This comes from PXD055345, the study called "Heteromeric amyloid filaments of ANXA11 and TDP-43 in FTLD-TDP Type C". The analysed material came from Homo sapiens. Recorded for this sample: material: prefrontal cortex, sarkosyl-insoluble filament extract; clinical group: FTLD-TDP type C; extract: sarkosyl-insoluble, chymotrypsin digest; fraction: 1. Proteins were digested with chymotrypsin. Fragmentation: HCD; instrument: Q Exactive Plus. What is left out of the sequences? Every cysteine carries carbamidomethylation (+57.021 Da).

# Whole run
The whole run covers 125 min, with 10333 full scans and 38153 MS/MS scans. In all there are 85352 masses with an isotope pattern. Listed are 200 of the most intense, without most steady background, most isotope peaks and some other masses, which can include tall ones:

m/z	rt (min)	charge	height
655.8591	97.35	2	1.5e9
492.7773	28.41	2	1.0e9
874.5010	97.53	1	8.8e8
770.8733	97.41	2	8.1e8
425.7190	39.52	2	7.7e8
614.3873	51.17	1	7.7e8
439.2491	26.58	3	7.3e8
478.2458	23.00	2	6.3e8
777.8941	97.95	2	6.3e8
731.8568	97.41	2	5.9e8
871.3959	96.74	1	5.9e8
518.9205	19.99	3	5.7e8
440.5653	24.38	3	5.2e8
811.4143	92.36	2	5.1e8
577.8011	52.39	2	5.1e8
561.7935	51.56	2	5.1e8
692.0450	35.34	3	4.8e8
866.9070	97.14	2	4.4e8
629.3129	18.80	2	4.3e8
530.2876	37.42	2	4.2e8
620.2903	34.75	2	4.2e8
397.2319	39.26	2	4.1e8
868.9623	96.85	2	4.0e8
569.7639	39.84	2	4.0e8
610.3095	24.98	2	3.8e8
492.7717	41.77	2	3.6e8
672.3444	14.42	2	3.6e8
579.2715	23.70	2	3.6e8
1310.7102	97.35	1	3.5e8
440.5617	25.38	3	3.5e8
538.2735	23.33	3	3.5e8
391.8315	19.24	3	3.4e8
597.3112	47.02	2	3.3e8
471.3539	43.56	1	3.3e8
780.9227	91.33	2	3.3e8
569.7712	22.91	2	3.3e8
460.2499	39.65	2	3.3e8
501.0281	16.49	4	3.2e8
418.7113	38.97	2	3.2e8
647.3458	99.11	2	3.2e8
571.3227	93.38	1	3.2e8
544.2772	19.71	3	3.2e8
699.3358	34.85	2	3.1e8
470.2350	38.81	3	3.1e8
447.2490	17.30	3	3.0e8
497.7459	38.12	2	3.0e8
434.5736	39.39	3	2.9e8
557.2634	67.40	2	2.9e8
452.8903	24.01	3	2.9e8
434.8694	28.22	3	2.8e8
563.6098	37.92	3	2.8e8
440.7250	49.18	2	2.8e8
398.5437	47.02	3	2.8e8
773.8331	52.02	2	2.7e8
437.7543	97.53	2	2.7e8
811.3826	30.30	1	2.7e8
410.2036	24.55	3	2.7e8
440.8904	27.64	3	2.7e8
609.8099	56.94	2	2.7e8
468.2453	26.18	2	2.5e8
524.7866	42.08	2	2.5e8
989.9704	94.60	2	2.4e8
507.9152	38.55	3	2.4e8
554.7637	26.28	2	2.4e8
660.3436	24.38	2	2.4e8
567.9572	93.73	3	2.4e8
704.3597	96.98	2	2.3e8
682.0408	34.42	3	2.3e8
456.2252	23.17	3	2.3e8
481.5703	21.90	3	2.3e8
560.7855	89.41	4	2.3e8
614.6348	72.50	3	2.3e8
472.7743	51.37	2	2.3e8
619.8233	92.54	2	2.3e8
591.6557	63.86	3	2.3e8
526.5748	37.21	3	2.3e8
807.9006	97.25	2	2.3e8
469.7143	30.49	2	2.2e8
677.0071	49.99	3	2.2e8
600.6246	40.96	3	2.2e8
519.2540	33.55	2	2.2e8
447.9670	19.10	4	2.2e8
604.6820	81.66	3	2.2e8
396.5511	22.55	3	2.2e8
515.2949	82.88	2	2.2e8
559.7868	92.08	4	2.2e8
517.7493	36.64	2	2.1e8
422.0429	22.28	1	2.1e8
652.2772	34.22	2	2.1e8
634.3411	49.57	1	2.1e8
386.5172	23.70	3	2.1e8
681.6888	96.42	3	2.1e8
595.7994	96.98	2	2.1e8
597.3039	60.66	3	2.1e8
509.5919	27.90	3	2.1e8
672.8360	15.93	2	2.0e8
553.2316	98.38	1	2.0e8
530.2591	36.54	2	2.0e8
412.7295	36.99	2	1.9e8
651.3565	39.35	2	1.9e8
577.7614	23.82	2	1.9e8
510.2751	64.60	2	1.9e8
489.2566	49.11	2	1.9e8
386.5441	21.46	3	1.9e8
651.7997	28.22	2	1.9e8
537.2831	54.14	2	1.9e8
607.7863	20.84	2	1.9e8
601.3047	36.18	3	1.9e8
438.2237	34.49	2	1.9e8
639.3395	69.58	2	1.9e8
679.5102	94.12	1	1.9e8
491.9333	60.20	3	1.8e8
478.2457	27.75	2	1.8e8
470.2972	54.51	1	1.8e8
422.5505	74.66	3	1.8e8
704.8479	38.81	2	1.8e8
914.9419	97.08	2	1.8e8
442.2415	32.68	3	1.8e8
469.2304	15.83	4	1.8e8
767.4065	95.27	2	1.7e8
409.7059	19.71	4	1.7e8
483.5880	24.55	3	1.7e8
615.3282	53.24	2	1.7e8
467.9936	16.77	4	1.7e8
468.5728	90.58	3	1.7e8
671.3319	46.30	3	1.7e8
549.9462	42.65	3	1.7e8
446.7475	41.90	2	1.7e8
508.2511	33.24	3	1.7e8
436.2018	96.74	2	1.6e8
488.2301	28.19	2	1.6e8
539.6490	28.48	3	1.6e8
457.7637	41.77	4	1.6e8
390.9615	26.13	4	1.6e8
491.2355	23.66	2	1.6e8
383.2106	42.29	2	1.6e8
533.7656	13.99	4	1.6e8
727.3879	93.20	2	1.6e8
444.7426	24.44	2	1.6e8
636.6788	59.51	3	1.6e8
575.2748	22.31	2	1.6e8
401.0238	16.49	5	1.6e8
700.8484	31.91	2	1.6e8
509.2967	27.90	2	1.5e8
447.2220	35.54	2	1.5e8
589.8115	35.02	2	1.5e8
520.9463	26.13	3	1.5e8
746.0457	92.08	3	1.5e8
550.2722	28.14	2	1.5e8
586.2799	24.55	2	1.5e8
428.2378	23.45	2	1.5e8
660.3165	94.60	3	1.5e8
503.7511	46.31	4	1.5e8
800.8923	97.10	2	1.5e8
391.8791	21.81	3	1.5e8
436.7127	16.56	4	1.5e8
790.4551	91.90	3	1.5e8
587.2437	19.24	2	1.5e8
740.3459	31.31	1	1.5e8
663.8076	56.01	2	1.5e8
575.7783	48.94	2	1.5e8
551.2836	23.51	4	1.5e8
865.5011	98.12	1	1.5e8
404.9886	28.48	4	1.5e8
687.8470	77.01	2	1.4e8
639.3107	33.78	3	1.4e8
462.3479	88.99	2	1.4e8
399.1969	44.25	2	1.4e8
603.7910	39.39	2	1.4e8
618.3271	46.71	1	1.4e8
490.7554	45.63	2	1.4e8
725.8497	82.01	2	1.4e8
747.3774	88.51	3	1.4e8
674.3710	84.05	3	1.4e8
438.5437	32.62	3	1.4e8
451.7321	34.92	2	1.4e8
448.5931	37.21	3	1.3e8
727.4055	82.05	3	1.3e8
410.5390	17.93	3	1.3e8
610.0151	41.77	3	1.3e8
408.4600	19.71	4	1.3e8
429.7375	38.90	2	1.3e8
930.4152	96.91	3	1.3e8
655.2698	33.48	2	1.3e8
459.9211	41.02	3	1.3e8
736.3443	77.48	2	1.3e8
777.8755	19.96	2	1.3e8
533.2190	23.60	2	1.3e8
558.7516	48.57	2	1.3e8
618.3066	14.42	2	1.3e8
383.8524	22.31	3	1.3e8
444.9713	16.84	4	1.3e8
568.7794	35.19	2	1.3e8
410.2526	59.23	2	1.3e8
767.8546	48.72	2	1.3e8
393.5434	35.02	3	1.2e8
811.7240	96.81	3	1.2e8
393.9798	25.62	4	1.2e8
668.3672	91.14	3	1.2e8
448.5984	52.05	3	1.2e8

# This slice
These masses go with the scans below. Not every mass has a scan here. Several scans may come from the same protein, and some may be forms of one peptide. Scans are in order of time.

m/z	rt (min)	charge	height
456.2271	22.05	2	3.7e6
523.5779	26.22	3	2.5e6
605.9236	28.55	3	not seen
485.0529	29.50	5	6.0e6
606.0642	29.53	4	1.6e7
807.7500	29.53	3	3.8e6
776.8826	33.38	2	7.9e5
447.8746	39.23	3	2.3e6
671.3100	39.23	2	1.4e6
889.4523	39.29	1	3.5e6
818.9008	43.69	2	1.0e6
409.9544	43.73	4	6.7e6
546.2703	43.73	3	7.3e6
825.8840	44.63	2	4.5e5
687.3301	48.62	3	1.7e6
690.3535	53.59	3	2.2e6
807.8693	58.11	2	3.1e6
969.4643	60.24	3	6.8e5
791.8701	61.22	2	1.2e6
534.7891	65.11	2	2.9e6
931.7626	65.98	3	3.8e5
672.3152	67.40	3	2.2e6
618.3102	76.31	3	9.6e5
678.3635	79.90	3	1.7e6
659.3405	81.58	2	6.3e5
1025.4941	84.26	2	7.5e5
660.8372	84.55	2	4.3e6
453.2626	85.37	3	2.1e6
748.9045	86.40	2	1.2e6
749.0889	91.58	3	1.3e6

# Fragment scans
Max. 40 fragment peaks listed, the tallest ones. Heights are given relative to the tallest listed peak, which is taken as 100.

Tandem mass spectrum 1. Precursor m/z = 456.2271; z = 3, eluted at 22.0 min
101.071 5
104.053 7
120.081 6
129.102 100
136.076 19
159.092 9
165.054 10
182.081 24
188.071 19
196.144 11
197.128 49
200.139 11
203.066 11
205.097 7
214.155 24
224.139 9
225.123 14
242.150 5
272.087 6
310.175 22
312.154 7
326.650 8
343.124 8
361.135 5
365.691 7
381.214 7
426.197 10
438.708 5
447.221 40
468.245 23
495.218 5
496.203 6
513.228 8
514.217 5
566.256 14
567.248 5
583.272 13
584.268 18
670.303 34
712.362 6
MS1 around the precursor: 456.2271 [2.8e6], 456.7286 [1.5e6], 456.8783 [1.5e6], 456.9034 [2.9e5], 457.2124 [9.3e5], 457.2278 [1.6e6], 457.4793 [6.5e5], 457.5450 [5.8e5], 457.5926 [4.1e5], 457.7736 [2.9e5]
Peak labels: -
Proposed peptide: no confident match

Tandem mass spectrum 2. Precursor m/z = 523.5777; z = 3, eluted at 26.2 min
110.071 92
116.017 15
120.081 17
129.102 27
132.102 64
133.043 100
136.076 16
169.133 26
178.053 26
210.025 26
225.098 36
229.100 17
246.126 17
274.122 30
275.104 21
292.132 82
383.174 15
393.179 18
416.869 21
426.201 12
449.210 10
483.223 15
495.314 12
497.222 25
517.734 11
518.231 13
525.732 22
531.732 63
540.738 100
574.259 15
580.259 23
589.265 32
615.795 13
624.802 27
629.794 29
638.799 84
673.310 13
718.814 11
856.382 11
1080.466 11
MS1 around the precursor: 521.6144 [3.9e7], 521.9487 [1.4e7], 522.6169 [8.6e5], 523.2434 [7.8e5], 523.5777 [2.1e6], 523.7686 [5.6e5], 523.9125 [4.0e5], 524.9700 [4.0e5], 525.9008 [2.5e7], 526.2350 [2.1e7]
Peak labels:
  110.071 immonium H
  132.102 y1
  133.043 immonium C(cam)
  225.098 b2
  274.122 y2-H2O
  292.132 y2
  497.222 b9²⁺
  531.732 b10-H2O²⁺
  540.738 b10²⁺
  580.259 b11-H2O²⁺
  589.265 b11²⁺
  629.794 b12-H2O²⁺
  638.799 b12²⁺
  718.814 b13²⁺
  856.382 b8
  1080.466 b10
Proposed peptide: HSKEETGSHSPVCL isolated at M+1
P(correct): 99%

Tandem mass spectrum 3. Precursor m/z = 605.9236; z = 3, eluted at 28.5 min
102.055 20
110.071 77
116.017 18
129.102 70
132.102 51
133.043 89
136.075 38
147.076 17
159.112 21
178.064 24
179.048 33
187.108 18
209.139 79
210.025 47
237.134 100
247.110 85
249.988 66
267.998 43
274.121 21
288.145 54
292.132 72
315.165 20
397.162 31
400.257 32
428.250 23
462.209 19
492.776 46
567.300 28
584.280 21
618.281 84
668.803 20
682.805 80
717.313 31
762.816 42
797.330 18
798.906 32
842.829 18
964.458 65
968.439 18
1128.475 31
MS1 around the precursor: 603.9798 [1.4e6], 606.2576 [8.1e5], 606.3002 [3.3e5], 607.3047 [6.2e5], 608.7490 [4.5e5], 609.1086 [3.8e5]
Peak labels:
  102.055 immonium E
  110.071 immonium H
  132.102 y1
  133.043 immonium C(cam)
  209.139 a2
  237.134 b2
  274.121 y2-H2O
  292.132 y2
  397.162 b3
  462.209 b8²⁺
  618.281 b11²⁺
  682.805 b12²⁺
  762.816 b13²⁺
  842.829 b14²⁺
Proposed peptide: HVCPESGRSPQECCL
P(correct): 99%

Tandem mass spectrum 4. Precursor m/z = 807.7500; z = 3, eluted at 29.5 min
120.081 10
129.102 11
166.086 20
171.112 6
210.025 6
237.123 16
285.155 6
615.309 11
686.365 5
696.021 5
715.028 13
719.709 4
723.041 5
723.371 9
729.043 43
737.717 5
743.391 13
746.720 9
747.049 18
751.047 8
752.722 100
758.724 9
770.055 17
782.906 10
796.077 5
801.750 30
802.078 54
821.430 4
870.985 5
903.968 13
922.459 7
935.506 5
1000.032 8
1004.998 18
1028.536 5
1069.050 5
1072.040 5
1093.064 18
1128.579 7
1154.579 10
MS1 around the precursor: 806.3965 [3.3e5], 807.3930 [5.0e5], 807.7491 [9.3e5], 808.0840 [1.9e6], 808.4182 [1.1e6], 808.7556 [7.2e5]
Peak labels:
  120.081 immonium F
  166.086 y1
  171.112 b2
  237.123 y2
  285.155 b3
  615.309 b6
  751.047 y19³⁺
  770.055 y20³⁺
  782.906 y13²⁺
  801.750 p-H2O³⁺
  802.078 p-NH3³⁺
  870.985 b15²⁺
  903.968 y15²⁺
  935.506 b16²⁺
  1000.032 b17²⁺
  1004.998 y17²⁺
  1028.536 b18²⁺
  1069.050 y18²⁺
  1093.064 b19²⁺
  1128.579 b20²⁺
  1154.579 y20²⁺
Proposed peptide: IGNKSDLESRREVKKEEGEAF
P(correct): 99%

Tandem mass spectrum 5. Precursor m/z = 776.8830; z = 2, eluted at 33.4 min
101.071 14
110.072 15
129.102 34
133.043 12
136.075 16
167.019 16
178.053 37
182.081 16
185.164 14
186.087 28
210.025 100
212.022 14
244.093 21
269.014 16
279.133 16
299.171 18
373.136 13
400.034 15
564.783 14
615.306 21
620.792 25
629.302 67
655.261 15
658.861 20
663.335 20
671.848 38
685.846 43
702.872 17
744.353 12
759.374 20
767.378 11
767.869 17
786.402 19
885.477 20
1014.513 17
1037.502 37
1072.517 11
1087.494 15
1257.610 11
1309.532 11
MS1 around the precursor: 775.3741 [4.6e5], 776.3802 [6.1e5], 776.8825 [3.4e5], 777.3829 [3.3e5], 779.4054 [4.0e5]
Peak labels:
  101.071 immonium Q
  133.043 immonium C(cam)
  136.075 immonium Y
  182.081 y1
  186.087 b2
  373.136 internal ENE
  564.783 b10²⁺
  620.792 b11-NH3²⁺
  629.302 b11²⁺
  685.846 b12²⁺
  767.378 p-H2O²⁺
  767.869 p-NH3²⁺
  786.402 b7
  885.477 b8
  1014.513 b9
  1257.610 b11
Proposed peptide: GQCGRKVVENEIY isolated at M+1
P(correct): 99%

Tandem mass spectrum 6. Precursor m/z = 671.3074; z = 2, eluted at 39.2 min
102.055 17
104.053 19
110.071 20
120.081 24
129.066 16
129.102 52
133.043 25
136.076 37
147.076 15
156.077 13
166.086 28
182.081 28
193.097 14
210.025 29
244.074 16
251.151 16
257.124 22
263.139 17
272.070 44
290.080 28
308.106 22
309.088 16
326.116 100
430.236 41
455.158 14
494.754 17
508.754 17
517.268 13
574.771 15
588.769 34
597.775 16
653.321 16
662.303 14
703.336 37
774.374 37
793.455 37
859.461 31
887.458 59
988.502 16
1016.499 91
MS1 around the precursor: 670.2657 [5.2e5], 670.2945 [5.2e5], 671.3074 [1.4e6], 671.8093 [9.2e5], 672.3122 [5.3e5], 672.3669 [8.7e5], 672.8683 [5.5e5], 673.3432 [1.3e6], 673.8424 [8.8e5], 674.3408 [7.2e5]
Peak labels:
  102.055 immonium E
  120.081 immonium F
  133.043 immonium C(cam)
  147.076 a2
  166.086 y1
  272.070 internal EC-H2O
  290.080 internal EC
  308.106 y2-H2O
  326.116 y2
  455.158 y3
  508.754 b9²⁺
  588.769 b10²⁺
  662.303 p-H2O²⁺
  703.336 b6
  774.374 b7
  859.461 a8
  887.458 b8
  988.502 a9
  1016.499 b9
Proposed peptide: SSREKDAIECF
P(correct): 99%

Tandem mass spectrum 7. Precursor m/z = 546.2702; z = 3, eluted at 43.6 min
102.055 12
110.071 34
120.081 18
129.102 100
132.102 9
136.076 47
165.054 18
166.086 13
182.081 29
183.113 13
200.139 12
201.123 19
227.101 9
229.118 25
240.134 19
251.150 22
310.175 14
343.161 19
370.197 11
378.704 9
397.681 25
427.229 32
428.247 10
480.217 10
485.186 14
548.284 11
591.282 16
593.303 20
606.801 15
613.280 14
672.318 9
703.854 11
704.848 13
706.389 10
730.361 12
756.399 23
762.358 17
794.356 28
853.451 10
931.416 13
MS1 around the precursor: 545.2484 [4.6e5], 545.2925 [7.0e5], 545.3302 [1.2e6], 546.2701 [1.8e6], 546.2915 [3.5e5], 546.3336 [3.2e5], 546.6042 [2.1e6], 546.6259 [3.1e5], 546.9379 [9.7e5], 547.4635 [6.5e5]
Peak labels:
  102.055 immonium E
  110.071 immonium H
  136.076 immonium Y
  182.081 y1
  201.123 a2
  227.101 internal PE
  229.118 b2
  251.150 internal IH
  310.175 y2
  343.161 b3
  397.681 y6²⁺
  480.217 internal DNIH
  485.186 internal PEEE
  591.282 y9²⁺
  593.303 b5
  613.280 internal PEEEK
  704.848 y11²⁺
  706.389 b6
  762.358 y12²⁺
  794.356 y6
  931.416 y7
Proposed peptide: LDNIHLHPEEEKY
P(correct): 99%

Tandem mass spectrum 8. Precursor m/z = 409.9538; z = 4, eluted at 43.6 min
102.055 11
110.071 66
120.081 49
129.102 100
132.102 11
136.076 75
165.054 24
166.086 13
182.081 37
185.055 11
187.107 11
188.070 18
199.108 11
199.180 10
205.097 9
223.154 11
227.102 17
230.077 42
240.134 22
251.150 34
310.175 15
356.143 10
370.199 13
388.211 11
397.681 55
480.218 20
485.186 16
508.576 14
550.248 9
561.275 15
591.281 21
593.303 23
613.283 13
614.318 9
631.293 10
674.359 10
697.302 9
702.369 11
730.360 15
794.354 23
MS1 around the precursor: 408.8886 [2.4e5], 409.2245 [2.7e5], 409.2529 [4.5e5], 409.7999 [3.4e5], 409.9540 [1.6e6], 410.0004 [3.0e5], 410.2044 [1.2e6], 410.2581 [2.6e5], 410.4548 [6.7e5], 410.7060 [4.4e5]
The same neutral mass as scan 7, in a different charge state and at about the same time. Recurring here: scan 7's b5, y1, y2, y6, y6²⁺ and y9²⁺.
Peak labels:
  102.055 immonium E
  110.071 immonium H
  136.076 immonium Y
  182.081 y1
  310.175 y2
  356.143 internal PEE
  388.211 internal HLH
  397.681 y6²⁺
  480.218 internal DNIH
  485.186 internal PEEE
  508.576 y12³⁺
  550.248 y4-H2O
  591.281 y9²⁺
  593.303 b5
  613.283 internal PEEEK
  697.302 y5
  794.354 y6
Proposed peptide: LDNIHLHPEEEKY
P(correct): 99%

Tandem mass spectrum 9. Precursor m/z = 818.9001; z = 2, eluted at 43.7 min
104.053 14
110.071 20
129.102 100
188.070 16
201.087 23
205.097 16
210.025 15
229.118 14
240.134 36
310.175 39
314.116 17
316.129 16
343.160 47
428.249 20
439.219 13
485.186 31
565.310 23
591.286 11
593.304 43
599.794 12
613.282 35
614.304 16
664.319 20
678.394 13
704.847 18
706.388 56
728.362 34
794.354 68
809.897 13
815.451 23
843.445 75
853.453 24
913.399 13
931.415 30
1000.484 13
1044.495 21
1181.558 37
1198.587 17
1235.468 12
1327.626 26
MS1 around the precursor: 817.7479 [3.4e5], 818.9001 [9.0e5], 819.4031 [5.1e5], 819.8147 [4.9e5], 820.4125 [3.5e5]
Same neutral mass as scan 8, in a different charge state and at about the same time. The peaks in common include scan 8's b5, y2, y6 and y9²⁺.
Peak labels:
  110.071 immonium H
  229.118 b2
  310.175 y2
  343.160 b3
  439.219 y3
  485.186 internal PEEE
  565.310 a5
  591.286 y9²⁺
  593.304 b5
  599.794 b10²⁺
  613.282 internal PEEEK
  664.319 b11²⁺
  678.394 a6
  704.847 y11²⁺
  706.388 b6
  728.362 b12²⁺
  794.354 y6
  809.897 p-H2O²⁺
  815.451 a7
  843.445 b7
  913.399 y7-H2O
  931.415 y7
  1044.495 y8
  1181.558 y9
  1198.587 b10
  1327.626 b11
Proposed peptide: LDNIHLHPEEEKY
P(correct): 99%

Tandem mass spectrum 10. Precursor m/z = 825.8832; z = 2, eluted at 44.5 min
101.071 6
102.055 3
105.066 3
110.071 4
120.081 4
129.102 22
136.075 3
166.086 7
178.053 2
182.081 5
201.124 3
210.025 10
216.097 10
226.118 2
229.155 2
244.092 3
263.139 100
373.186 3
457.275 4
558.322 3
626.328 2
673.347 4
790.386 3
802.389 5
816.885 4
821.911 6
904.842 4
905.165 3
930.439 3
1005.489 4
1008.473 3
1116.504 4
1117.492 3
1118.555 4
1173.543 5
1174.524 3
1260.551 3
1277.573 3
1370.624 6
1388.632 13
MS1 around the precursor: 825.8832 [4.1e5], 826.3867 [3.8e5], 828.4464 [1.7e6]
Peak labels:
  101.071 immonium Q
  102.055 immonium E
  120.081 immonium F
  166.086 y1
  216.097 b2
  226.118 internal QP
  244.092 internal GEG
  263.139 y2
  373.186 y3-H2O
  457.275 b4
  558.322 b5
  673.347 b6
  802.389 b7
  816.885 p-H2O²⁺
  930.439 b8
  1116.504 b10
  1173.543 b11
  1260.551 b12
  1370.624 b13-H2O
  1388.632 b13
Proposed peptide: SQKLTDEQGEGSQPF
P(correct): 99%

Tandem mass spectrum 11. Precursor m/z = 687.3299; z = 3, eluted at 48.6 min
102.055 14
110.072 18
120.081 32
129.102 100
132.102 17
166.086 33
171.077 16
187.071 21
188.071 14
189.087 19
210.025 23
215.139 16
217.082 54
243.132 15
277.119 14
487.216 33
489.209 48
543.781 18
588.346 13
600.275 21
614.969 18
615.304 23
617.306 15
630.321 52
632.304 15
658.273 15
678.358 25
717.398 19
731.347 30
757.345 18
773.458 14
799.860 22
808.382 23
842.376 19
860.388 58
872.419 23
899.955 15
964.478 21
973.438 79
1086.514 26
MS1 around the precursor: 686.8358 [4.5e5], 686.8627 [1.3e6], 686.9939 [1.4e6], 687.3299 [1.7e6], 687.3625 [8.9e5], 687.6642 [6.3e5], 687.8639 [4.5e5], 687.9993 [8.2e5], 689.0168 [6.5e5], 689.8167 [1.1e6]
Peak labels:
  102.055 immonium E
  110.072 immonium H
  120.081 immonium F
  166.086 y1
  187.071 internal GE
  189.087 a2
  215.139 internal LE-CO
  217.082 b2
  243.132 internal LE
  277.119 y2-H2O
  487.216 b9²⁺
  489.209 y4
  543.781 y9²⁺
  600.275 y5-NH3
  614.969 y16³⁺
  615.304 y16³⁺ iso1
  617.306 y5
  731.347 y6
  799.860 y14-NH3²⁺
  808.382 y14²⁺
  842.376 y7-H2O
  860.388 y7
  872.419 y15²⁺
  1086.514 b10
Proposed peptide: TDVKQDNGDLLENKHGEF isolated at M+1
P(correct): 99%

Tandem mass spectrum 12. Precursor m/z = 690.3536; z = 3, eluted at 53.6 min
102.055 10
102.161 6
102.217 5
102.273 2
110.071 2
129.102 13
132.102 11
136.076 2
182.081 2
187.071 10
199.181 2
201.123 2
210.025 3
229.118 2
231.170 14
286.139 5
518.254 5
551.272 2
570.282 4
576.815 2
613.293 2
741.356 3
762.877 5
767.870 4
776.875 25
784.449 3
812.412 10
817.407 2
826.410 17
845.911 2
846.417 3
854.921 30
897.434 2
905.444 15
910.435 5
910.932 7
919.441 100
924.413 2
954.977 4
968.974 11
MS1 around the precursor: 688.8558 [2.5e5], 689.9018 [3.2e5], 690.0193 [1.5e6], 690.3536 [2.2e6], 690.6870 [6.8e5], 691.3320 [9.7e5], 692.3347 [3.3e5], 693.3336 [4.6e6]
Peak labels:
  102.055 a1
  110.071 immonium H
  132.102 y1
  187.071 internal GE
  201.123 internal VT
  229.118 internal EV
  231.170 y2
  286.139 internal VGE
  741.356 b14²⁺
  767.870 b15-H2O²⁺
  776.875 b15²⁺
  817.407 b16-H2O²⁺
  826.410 b16²⁺
  845.911 b17-H2O²⁺
  846.417 b17-H2O²⁺ iso1
  854.921 b17²⁺
  910.435 b18-H2O²⁺
  910.932 b18-NH3²⁺
  919.441 b18²⁺
  924.413 b8
  968.974 b19²⁺
Proposed peptide: ETAAREHESRGVTGAVGEVL isolated at M+1
P(correct): 90%

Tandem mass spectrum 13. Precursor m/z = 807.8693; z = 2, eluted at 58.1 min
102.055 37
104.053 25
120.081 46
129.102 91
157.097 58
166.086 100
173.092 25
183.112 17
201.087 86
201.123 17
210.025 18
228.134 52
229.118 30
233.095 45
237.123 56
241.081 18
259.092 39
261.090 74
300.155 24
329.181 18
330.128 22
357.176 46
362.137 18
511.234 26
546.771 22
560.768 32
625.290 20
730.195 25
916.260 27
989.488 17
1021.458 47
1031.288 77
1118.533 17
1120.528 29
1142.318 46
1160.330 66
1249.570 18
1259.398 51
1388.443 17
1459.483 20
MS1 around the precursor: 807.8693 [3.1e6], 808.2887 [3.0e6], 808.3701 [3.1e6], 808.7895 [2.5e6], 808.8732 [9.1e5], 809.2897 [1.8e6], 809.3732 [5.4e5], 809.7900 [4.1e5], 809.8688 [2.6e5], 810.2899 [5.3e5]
Peak labels:
  102.055 immonium E
  104.053 immonium M
  120.081 immonium F
  166.086 y1
  233.095 a2
  237.123 y2
  261.090 b2
  330.128 internal EEA
  362.137 b3
  511.234 b10²⁺
  560.768 b11²⁺
  625.290 b12²⁺
  1021.458 b10
  1120.528 b11
  1249.570 b12
Proposed peptide: METSAKTASNVEEAF
P(correct): 99%

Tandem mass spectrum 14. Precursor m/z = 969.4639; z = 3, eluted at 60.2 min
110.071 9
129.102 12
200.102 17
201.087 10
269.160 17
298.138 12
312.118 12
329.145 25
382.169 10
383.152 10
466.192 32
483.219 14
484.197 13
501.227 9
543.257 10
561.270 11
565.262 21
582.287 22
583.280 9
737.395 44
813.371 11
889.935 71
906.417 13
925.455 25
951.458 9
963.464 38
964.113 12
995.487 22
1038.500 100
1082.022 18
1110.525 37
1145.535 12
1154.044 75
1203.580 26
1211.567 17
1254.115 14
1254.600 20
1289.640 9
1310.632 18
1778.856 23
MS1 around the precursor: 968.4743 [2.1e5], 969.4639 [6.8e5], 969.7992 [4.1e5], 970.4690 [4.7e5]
Peak labels:
  110.071 immonium H
  200.102 b2
  201.087 internal AE
  269.160 y2
  298.138 internal PEA
  312.118 b3-NH3
  329.145 b3
  382.169 b4-H2O
  383.152 b4-NH3
  483.219 b5-H2O
  501.227 b5
  582.287 b6-H2O
  813.371 b9-H2O
  889.935 y17²⁺
  925.455 y18²⁺
  963.464 p-H2O³⁺
  995.487 y9
  1038.500 y20²⁺
  1082.022 y21²⁺
  1110.525 y22²⁺
  1145.535 y23-NH3²⁺
  1154.044 y23²⁺
  1203.580 y24²⁺
  1211.567 y11
  1310.632 y12
  1778.856 y17
Proposed peptide: QAEATVSGSPEAPGTNVVSEPREEGSAHL
P(correct): 99%

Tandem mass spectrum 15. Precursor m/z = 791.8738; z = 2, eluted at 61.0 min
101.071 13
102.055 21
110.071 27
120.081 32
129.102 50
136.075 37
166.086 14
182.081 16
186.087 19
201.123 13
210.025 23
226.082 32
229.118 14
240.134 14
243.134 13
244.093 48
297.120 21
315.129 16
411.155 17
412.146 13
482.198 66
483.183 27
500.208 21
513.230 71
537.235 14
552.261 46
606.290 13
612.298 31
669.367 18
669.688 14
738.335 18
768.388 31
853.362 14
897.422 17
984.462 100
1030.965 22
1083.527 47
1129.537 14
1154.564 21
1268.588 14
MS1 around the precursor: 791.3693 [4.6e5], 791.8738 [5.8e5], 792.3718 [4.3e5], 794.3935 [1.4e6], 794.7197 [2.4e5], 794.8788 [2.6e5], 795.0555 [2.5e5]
Peak labels:
  102.055 a1
  110.071 immonium H
  186.087 internal NA
  226.082 b2-H2O
  229.118 y2-H2O
  244.093 b2
  297.120 b3-H2O
  315.129 b3
  411.155 b4-H2O
  412.146 b4-NH3
  482.198 b5-H2O
  483.183 b5-NH3
  500.208 b5
  513.230 y4
  612.298 y5
  768.388 y7
  897.422 y8
  984.462 y9
  1083.527 y10
  1154.564 y11
  1268.588 y12
Proposed peptide: ENANAVSEGVVHEDL
P(correct): 99%

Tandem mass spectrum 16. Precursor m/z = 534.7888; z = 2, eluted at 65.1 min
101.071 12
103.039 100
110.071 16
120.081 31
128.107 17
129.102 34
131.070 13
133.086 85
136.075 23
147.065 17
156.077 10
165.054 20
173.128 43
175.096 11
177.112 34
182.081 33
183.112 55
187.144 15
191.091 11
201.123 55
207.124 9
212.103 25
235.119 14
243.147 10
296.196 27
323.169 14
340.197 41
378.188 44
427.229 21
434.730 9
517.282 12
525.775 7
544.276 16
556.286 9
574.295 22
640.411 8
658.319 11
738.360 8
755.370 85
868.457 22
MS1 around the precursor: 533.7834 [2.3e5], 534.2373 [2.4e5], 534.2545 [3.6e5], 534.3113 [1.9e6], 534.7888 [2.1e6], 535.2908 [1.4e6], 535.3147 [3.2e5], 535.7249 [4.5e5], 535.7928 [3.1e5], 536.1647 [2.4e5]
Peak labels:
  120.081 immonium F
  136.075 immonium Y
  173.128 a2
  182.081 y1
  183.112 b2-H2O
  201.123 b2
  212.103 internal PN
  296.196 b3-H2O
  340.197 internal PNK
  378.188 y6²⁺
  427.229 internal PNKS
  434.730 y7²⁺
  544.276 y4
  574.295 internal PNKSF
  658.319 y5
  755.370 y6
  868.457 y7
Proposed peptide: VTLPNKSFY
P(correct): 99%

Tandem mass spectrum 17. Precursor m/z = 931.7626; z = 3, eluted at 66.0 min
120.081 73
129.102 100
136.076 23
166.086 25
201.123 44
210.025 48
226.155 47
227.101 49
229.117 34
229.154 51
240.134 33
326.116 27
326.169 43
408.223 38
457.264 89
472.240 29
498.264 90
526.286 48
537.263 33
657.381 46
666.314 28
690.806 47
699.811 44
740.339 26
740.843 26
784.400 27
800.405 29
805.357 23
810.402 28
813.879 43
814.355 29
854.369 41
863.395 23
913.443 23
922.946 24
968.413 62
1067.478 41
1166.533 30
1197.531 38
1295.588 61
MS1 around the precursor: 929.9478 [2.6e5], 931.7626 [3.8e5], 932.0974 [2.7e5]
Peak labels:
  120.081 immonium F
  166.086 y1
  201.123 internal VE-CO
  226.155 internal PK
  229.117 internal VE
  408.223 y3
  498.264 b5
  537.263 y4
  666.314 y5
  690.806 b14-H2O²⁺
  699.811 b14²⁺
  740.339 b15-H2O²⁺
  740.843 b15-NH3²⁺
  805.357 b16-NH3²⁺
  810.402 b8
  813.879 b16²⁺
  854.369 y7
  863.395 b17²⁺
  968.413 y8
  1067.478 y9
  1166.533 y10
  1197.531 b12
  1295.588 y11
Proposed peptide: SGPKQPSQNDSANSVEVVNGMEEKNF isolated at M+1
P(correct): 98%

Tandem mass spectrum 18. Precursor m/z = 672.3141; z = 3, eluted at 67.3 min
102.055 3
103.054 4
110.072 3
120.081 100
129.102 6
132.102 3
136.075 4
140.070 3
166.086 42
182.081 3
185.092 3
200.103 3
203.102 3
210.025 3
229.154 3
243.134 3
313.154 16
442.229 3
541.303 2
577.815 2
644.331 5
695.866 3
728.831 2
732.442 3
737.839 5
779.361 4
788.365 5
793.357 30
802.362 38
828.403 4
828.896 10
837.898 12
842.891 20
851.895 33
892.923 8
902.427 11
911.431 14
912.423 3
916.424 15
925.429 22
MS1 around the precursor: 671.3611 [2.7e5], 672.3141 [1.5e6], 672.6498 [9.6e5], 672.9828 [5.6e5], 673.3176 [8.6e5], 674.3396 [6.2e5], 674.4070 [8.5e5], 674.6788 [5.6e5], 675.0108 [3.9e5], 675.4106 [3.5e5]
Peak labels:
  102.055 a1
  120.081 immonium F
  166.086 y1
  185.092 internal PS
  203.102 a2
  313.154 y2
  728.831 b13-H2O²⁺
  737.839 b13²⁺
  793.357 b14-H2O²⁺
  802.362 b14²⁺
  828.403 y14²⁺
  842.891 b15-H2O²⁺
  851.895 b15²⁺
  892.923 y15²⁺
  916.424 b16-H2O²⁺
  925.429 b16²⁺
Proposed peptide: ETETARTPSSREEEVFF
P(correct): 90%

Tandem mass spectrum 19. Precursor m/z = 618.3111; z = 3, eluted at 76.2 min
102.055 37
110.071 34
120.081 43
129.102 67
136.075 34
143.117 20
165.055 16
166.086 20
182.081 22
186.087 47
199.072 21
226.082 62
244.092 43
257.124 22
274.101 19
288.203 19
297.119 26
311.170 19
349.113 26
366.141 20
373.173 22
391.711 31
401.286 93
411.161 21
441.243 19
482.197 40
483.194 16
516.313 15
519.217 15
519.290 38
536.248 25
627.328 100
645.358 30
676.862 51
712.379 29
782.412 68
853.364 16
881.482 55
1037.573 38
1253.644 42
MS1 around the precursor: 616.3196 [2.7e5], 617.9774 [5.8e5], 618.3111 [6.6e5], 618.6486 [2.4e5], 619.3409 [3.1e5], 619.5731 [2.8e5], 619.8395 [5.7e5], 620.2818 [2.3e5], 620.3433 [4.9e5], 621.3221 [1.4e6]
Peak labels:
  102.055 a1
  110.071 immonium H
  186.087 internal NA
  226.082 b2-H2O
  244.092 b2
  257.124 internal ANA
  274.101 internal SEG
  288.203 y2
  297.119 b3-H2O
  373.173 internal VSEG
  391.711 y6²⁺
  401.286 y3
  411.161 b4-H2O
  441.243 y7²⁺
  482.197 b5-H2O
  516.313 y4
  519.290 y9²⁺
  627.328 y11²⁺
  645.358 y5
  676.862 y12²⁺
  712.379 y13²⁺
  782.412 y6
  881.482 y7
  1037.573 y9
  1253.644 y11
Proposed peptide: ENANAVSEGVVHEDLRL isolated at M+1
P(correct): 99%

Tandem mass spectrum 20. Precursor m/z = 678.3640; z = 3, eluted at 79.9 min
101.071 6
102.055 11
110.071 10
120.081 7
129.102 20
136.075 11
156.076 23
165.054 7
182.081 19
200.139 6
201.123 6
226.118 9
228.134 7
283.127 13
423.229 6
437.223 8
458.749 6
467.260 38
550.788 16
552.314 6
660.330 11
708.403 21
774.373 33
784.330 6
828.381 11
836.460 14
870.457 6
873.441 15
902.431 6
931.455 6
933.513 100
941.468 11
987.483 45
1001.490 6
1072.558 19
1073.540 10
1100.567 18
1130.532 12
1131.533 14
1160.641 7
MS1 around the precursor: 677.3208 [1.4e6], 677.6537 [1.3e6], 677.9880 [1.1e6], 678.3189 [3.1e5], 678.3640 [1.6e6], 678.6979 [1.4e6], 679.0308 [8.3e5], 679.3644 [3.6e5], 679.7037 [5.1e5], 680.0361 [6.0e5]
Peak labels:
  101.071 immonium Q
  136.075 immonium Y
  182.081 y1
  200.139 internal NL-CO
  201.123 internal SL
  226.118 internal PQ
  228.134 internal NL
  437.223 b8²⁺
  458.749 y8-NH3²⁺
  467.260 y8²⁺
  550.788 b10²⁺
  552.314 y4
  660.330 b6
  708.403 y6
  774.373 b7
  836.460 y7
  873.441 b8
  933.513 y8
  987.483 b9
  1100.567 b10
  1160.641 y10
Proposed peptide: TRSLSDNVNLPQGVRTIY
P(correct): 99%

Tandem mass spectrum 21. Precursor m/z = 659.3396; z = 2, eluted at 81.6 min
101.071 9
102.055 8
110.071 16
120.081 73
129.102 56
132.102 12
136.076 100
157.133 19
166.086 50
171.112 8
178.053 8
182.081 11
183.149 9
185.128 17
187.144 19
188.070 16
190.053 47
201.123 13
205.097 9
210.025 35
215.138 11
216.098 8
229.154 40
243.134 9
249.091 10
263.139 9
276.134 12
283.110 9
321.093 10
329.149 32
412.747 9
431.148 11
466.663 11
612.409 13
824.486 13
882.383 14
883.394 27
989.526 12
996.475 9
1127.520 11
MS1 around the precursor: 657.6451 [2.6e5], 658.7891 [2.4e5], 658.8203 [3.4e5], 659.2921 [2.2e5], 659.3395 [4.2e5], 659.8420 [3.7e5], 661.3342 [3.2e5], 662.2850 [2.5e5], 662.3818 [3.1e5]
Peak labels:
  102.055 immonium E
  120.081 immonium F
  136.076 immonium Y
  157.133 a2
  166.086 y1
  185.128 b2
  249.091 internal TM[Oxidation]
  329.149 y2
  412.747 b8-H2O²⁺
  612.409 b6
  824.486 b8-H2O
  989.526 b9
Proposed peptide: LASKLVETM[Oxidation]YF
P(correct): 90%

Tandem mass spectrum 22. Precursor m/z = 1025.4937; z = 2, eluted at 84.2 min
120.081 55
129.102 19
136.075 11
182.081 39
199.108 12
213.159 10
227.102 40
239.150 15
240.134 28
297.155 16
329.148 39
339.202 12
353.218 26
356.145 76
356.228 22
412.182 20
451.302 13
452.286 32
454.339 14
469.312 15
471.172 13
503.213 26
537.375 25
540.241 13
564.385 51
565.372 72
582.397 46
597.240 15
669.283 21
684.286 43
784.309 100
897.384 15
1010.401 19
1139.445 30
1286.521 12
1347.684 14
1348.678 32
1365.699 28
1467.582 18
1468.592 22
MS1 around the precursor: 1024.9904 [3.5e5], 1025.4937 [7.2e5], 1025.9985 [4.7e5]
Peak labels:
  120.081 immonium F
  136.075 immonium Y
  182.081 y1
  199.108 internal PE-CO
  213.159 internal VL
  227.102 internal PE
  239.150 b2-H2O
  240.134 b2-NH3
  297.155 internal PAQ
  329.148 y2
  339.202 b3-NH3
  356.145 internal PEE
  356.228 b3
  412.182 internal PAQD
  451.302 b4-H2O
  452.286 b4-NH3
  454.339 internal KVLL
  469.312 b4
  471.172 internal EDPE
  503.213 internal PEEF
  540.241 internal PAQDQ
  564.385 b5-H2O
  565.372 b5-NH3
  582.397 b5
  669.283 internal PAQDQE
  684.286 y5
  1347.684 b12-H2O
  1348.678 b12-NH3
  1365.699 b12
  1467.582 y12
  1468.592 y12 iso1
Proposed peptide: QKVLLPAQDQEDPEEFY isolated at M+1
P(correct): 90%

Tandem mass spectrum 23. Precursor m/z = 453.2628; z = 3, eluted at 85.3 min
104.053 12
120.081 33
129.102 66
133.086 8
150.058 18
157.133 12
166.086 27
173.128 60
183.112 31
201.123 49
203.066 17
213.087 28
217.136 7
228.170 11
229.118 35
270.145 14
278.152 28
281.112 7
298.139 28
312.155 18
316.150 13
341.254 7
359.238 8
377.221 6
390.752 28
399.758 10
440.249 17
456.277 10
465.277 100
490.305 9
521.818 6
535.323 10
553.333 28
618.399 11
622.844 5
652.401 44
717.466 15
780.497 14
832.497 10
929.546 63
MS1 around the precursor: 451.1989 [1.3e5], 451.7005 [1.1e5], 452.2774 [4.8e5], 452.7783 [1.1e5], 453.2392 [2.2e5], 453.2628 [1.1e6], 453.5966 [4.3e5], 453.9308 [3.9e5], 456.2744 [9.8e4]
Peak labels:
  104.053 immonium M
  150.058 y1
  201.123 a2
  203.066 internal DS
  213.087 internal PD
  228.170 internal VK
  229.118 b2
  278.152 y2
  298.139 b3-H2O
  312.155 internal PDV
  316.150 b3
  341.254 internal VKI
  359.238 y6²⁺
  377.221 y3
  440.249 internal PDVK
  456.277 y8-H2O²⁺
  465.277 y8²⁺
  490.305 y4
  521.818 y9²⁺
  553.333 internal PDVKI
  618.399 y5
  622.844 y11²⁺
  652.401 internal PDVKIV
  717.466 y6
  832.497 y7
  929.546 y8
Proposed peptide: LDSLPDVKIVKM
P(correct): 90%

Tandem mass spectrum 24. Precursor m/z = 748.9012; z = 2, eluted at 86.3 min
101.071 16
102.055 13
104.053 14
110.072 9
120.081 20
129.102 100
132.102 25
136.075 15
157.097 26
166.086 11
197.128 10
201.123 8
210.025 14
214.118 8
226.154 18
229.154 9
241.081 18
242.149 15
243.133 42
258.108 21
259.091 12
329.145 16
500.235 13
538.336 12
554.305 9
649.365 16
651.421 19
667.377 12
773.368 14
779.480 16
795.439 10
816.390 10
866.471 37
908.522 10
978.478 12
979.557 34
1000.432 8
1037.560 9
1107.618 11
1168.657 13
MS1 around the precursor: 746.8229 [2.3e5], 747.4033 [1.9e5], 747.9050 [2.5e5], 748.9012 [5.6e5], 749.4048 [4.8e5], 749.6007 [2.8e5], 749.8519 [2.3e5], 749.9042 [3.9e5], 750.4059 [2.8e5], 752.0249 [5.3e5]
Peak labels:
  101.071 immonium Q
  102.055 immonium E
  129.102 a2
  132.102 y1
  157.097 b2
  214.118 b3
  226.154 internal PK
  241.081 internal EE-H2O
  242.149 internal IQ
  243.133 y2-H2O
  258.108 internal QE
  259.091 internal EE
  329.145 b4
  500.235 y4-H2O
  538.336 internal PKIGAA
  554.305 b12²⁺
  649.365 b7-H2O
  667.377 b7
  795.439 b9
  866.471 b10
  979.557 b11
  1107.618 b12
  1168.657 y11
Proposed peptide: GVGDPKIGAAIQEEL
P(correct): 99%

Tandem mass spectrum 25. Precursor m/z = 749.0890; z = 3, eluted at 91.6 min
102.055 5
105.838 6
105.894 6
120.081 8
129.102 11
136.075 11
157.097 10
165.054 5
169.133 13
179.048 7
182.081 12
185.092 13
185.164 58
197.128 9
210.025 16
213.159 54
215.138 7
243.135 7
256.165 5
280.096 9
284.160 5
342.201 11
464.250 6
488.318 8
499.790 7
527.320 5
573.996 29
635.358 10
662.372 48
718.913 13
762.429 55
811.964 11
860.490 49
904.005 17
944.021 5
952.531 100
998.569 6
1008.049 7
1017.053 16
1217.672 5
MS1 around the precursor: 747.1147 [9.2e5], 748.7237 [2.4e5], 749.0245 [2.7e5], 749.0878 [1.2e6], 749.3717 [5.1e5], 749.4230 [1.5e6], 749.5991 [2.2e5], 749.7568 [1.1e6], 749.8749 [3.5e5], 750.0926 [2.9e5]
Peak labels:
  102.055 immonium E
  157.097 internal PS-CO
  169.133 internal PV-CO
  185.092 internal PS
  185.164 a2
  197.128 internal PV
  213.159 b2
  215.138 internal LE-CO
  243.135 internal LE
  284.160 internal SPV
  342.201 b3
  488.318 y4
  499.790 y8²⁺
  635.358 y17³⁺
  662.372 y11²⁺
  718.913 y12²⁺
  762.429 y13²⁺
  811.964 y14²⁺
  860.490 y15²⁺
  904.005 y16²⁺
  944.021 y17-NH3²⁺
  952.531 y17²⁺
  998.569 y8
  1008.049 b18²⁺
  1017.053 y18²⁺
Proposed peptide: VLEPSPVSLPLDRPQETRVL
P(correct): 99%

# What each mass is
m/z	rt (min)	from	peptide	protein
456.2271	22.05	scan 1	not assigned	-
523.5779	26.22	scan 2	HSKEETGSHSPVCL isolated at M+1	ATG2B
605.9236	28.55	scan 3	HVCPESGRSPQECCL	ATG2B
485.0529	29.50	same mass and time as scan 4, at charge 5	IGNKSDLESRREVKKEEGEAF	RAB2A
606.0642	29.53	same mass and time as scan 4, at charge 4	IGNKSDLESRREVKKEEGEAF	RAB2A
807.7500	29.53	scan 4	IGNKSDLESRREVKKEEGEAF	RAB2A
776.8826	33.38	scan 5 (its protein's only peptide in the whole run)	GQCGRKVVENEIY isolated at M+1	RCC1L (rests on one peptide)
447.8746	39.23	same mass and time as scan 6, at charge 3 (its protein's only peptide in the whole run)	SSREKDAIECF	ABHD17B (rests on one peptide)
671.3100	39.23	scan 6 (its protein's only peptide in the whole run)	SSREKDAIECF	ABHD17B (rests on one peptide)
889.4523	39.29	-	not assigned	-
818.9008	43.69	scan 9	LDNIHLHPEEEKY	UBXN6
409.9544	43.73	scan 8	LDNIHLHPEEEKY	UBXN6
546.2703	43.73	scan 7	LDNIHLHPEEEKY	UBXN6
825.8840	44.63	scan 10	SQKLTDEQGEGSQPF	ATG2B
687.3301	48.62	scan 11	TDVKQDNGDLLENKHGEF isolated at M+1	ATG2B
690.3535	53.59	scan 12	ETAAREHESRGVTGAVGEVL isolated at M+1	ATG2B
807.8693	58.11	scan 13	METSAKTASNVEEAF	RAB2A
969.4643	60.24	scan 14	QAEATVSGSPEAPGTNVVSEPREEGSAHL	UBXN6
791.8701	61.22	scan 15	ENANAVSEGVVHEDL	NOP56
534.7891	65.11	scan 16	VTLPNKSFY	ATG2B
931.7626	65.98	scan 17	SGPKQPSQNDSANSVEVVNGMEEKNF isolated at M+1	ATG2B
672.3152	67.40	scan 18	ETETARTPSSREEEVFF	ATG2B
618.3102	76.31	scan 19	ENANAVSEGVVHEDLRL isolated at M+1	NOP56
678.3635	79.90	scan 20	TRSLSDNVNLPQGVRTIY	DCLK2
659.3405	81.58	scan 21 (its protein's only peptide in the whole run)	LASKLVETM[Oxidation]YF	TMEM135 (rests on one peptide)
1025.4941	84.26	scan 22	QKVLLPAQDQEDPEEFY isolated at M+1	UBXN6
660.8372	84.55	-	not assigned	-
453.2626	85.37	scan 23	LDSLPDVKIVKM	-
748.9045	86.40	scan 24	GVGDPKIGAAIQEEL	NOP56
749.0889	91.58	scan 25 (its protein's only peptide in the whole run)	VLEPSPVSLPLDRPQETRVL	RCC1L (rests on one peptide)

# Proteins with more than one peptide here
- Scans 2, 3, 10, 11, 12, 16, 17 and 18: 8 peptides of Autophagy-related protein 2 homolog B (ATG2B, Q96BY7). These scans cover residues 133-147, 392-408, 632-645, 946-954, 1067-1084, 1686-1700, 1769-1794 and 2013-2032 of its 2078 residues.
- Scans 4 and 13: 2 peptides of Ras-related protein Rab-2A (RAB2A, P61019). These scans cover residues 117-137 and 146-160 of its 212 residues.
- Scans 5 and 25: 2 peptides of RCC1-like G exchanging factor-like protein (RCC1L, Q96I51). These scans cover residues 158-177 and 204-216 of its 464 residues.
- Scans 7, 8, 9, 14 and 22: 3 peptides of UBX domain-containing protein 6 (UBXN6, Q9BZV1). These scans cover residues 88-116, 182-194 and 224-240 of its 441 residues.
- Scans 15, 19 and 24: 3 peptides of Nucleolar protein 56 (NOP56, O00567). These scans cover residues 62-78 and 94-108 of its 594 residues.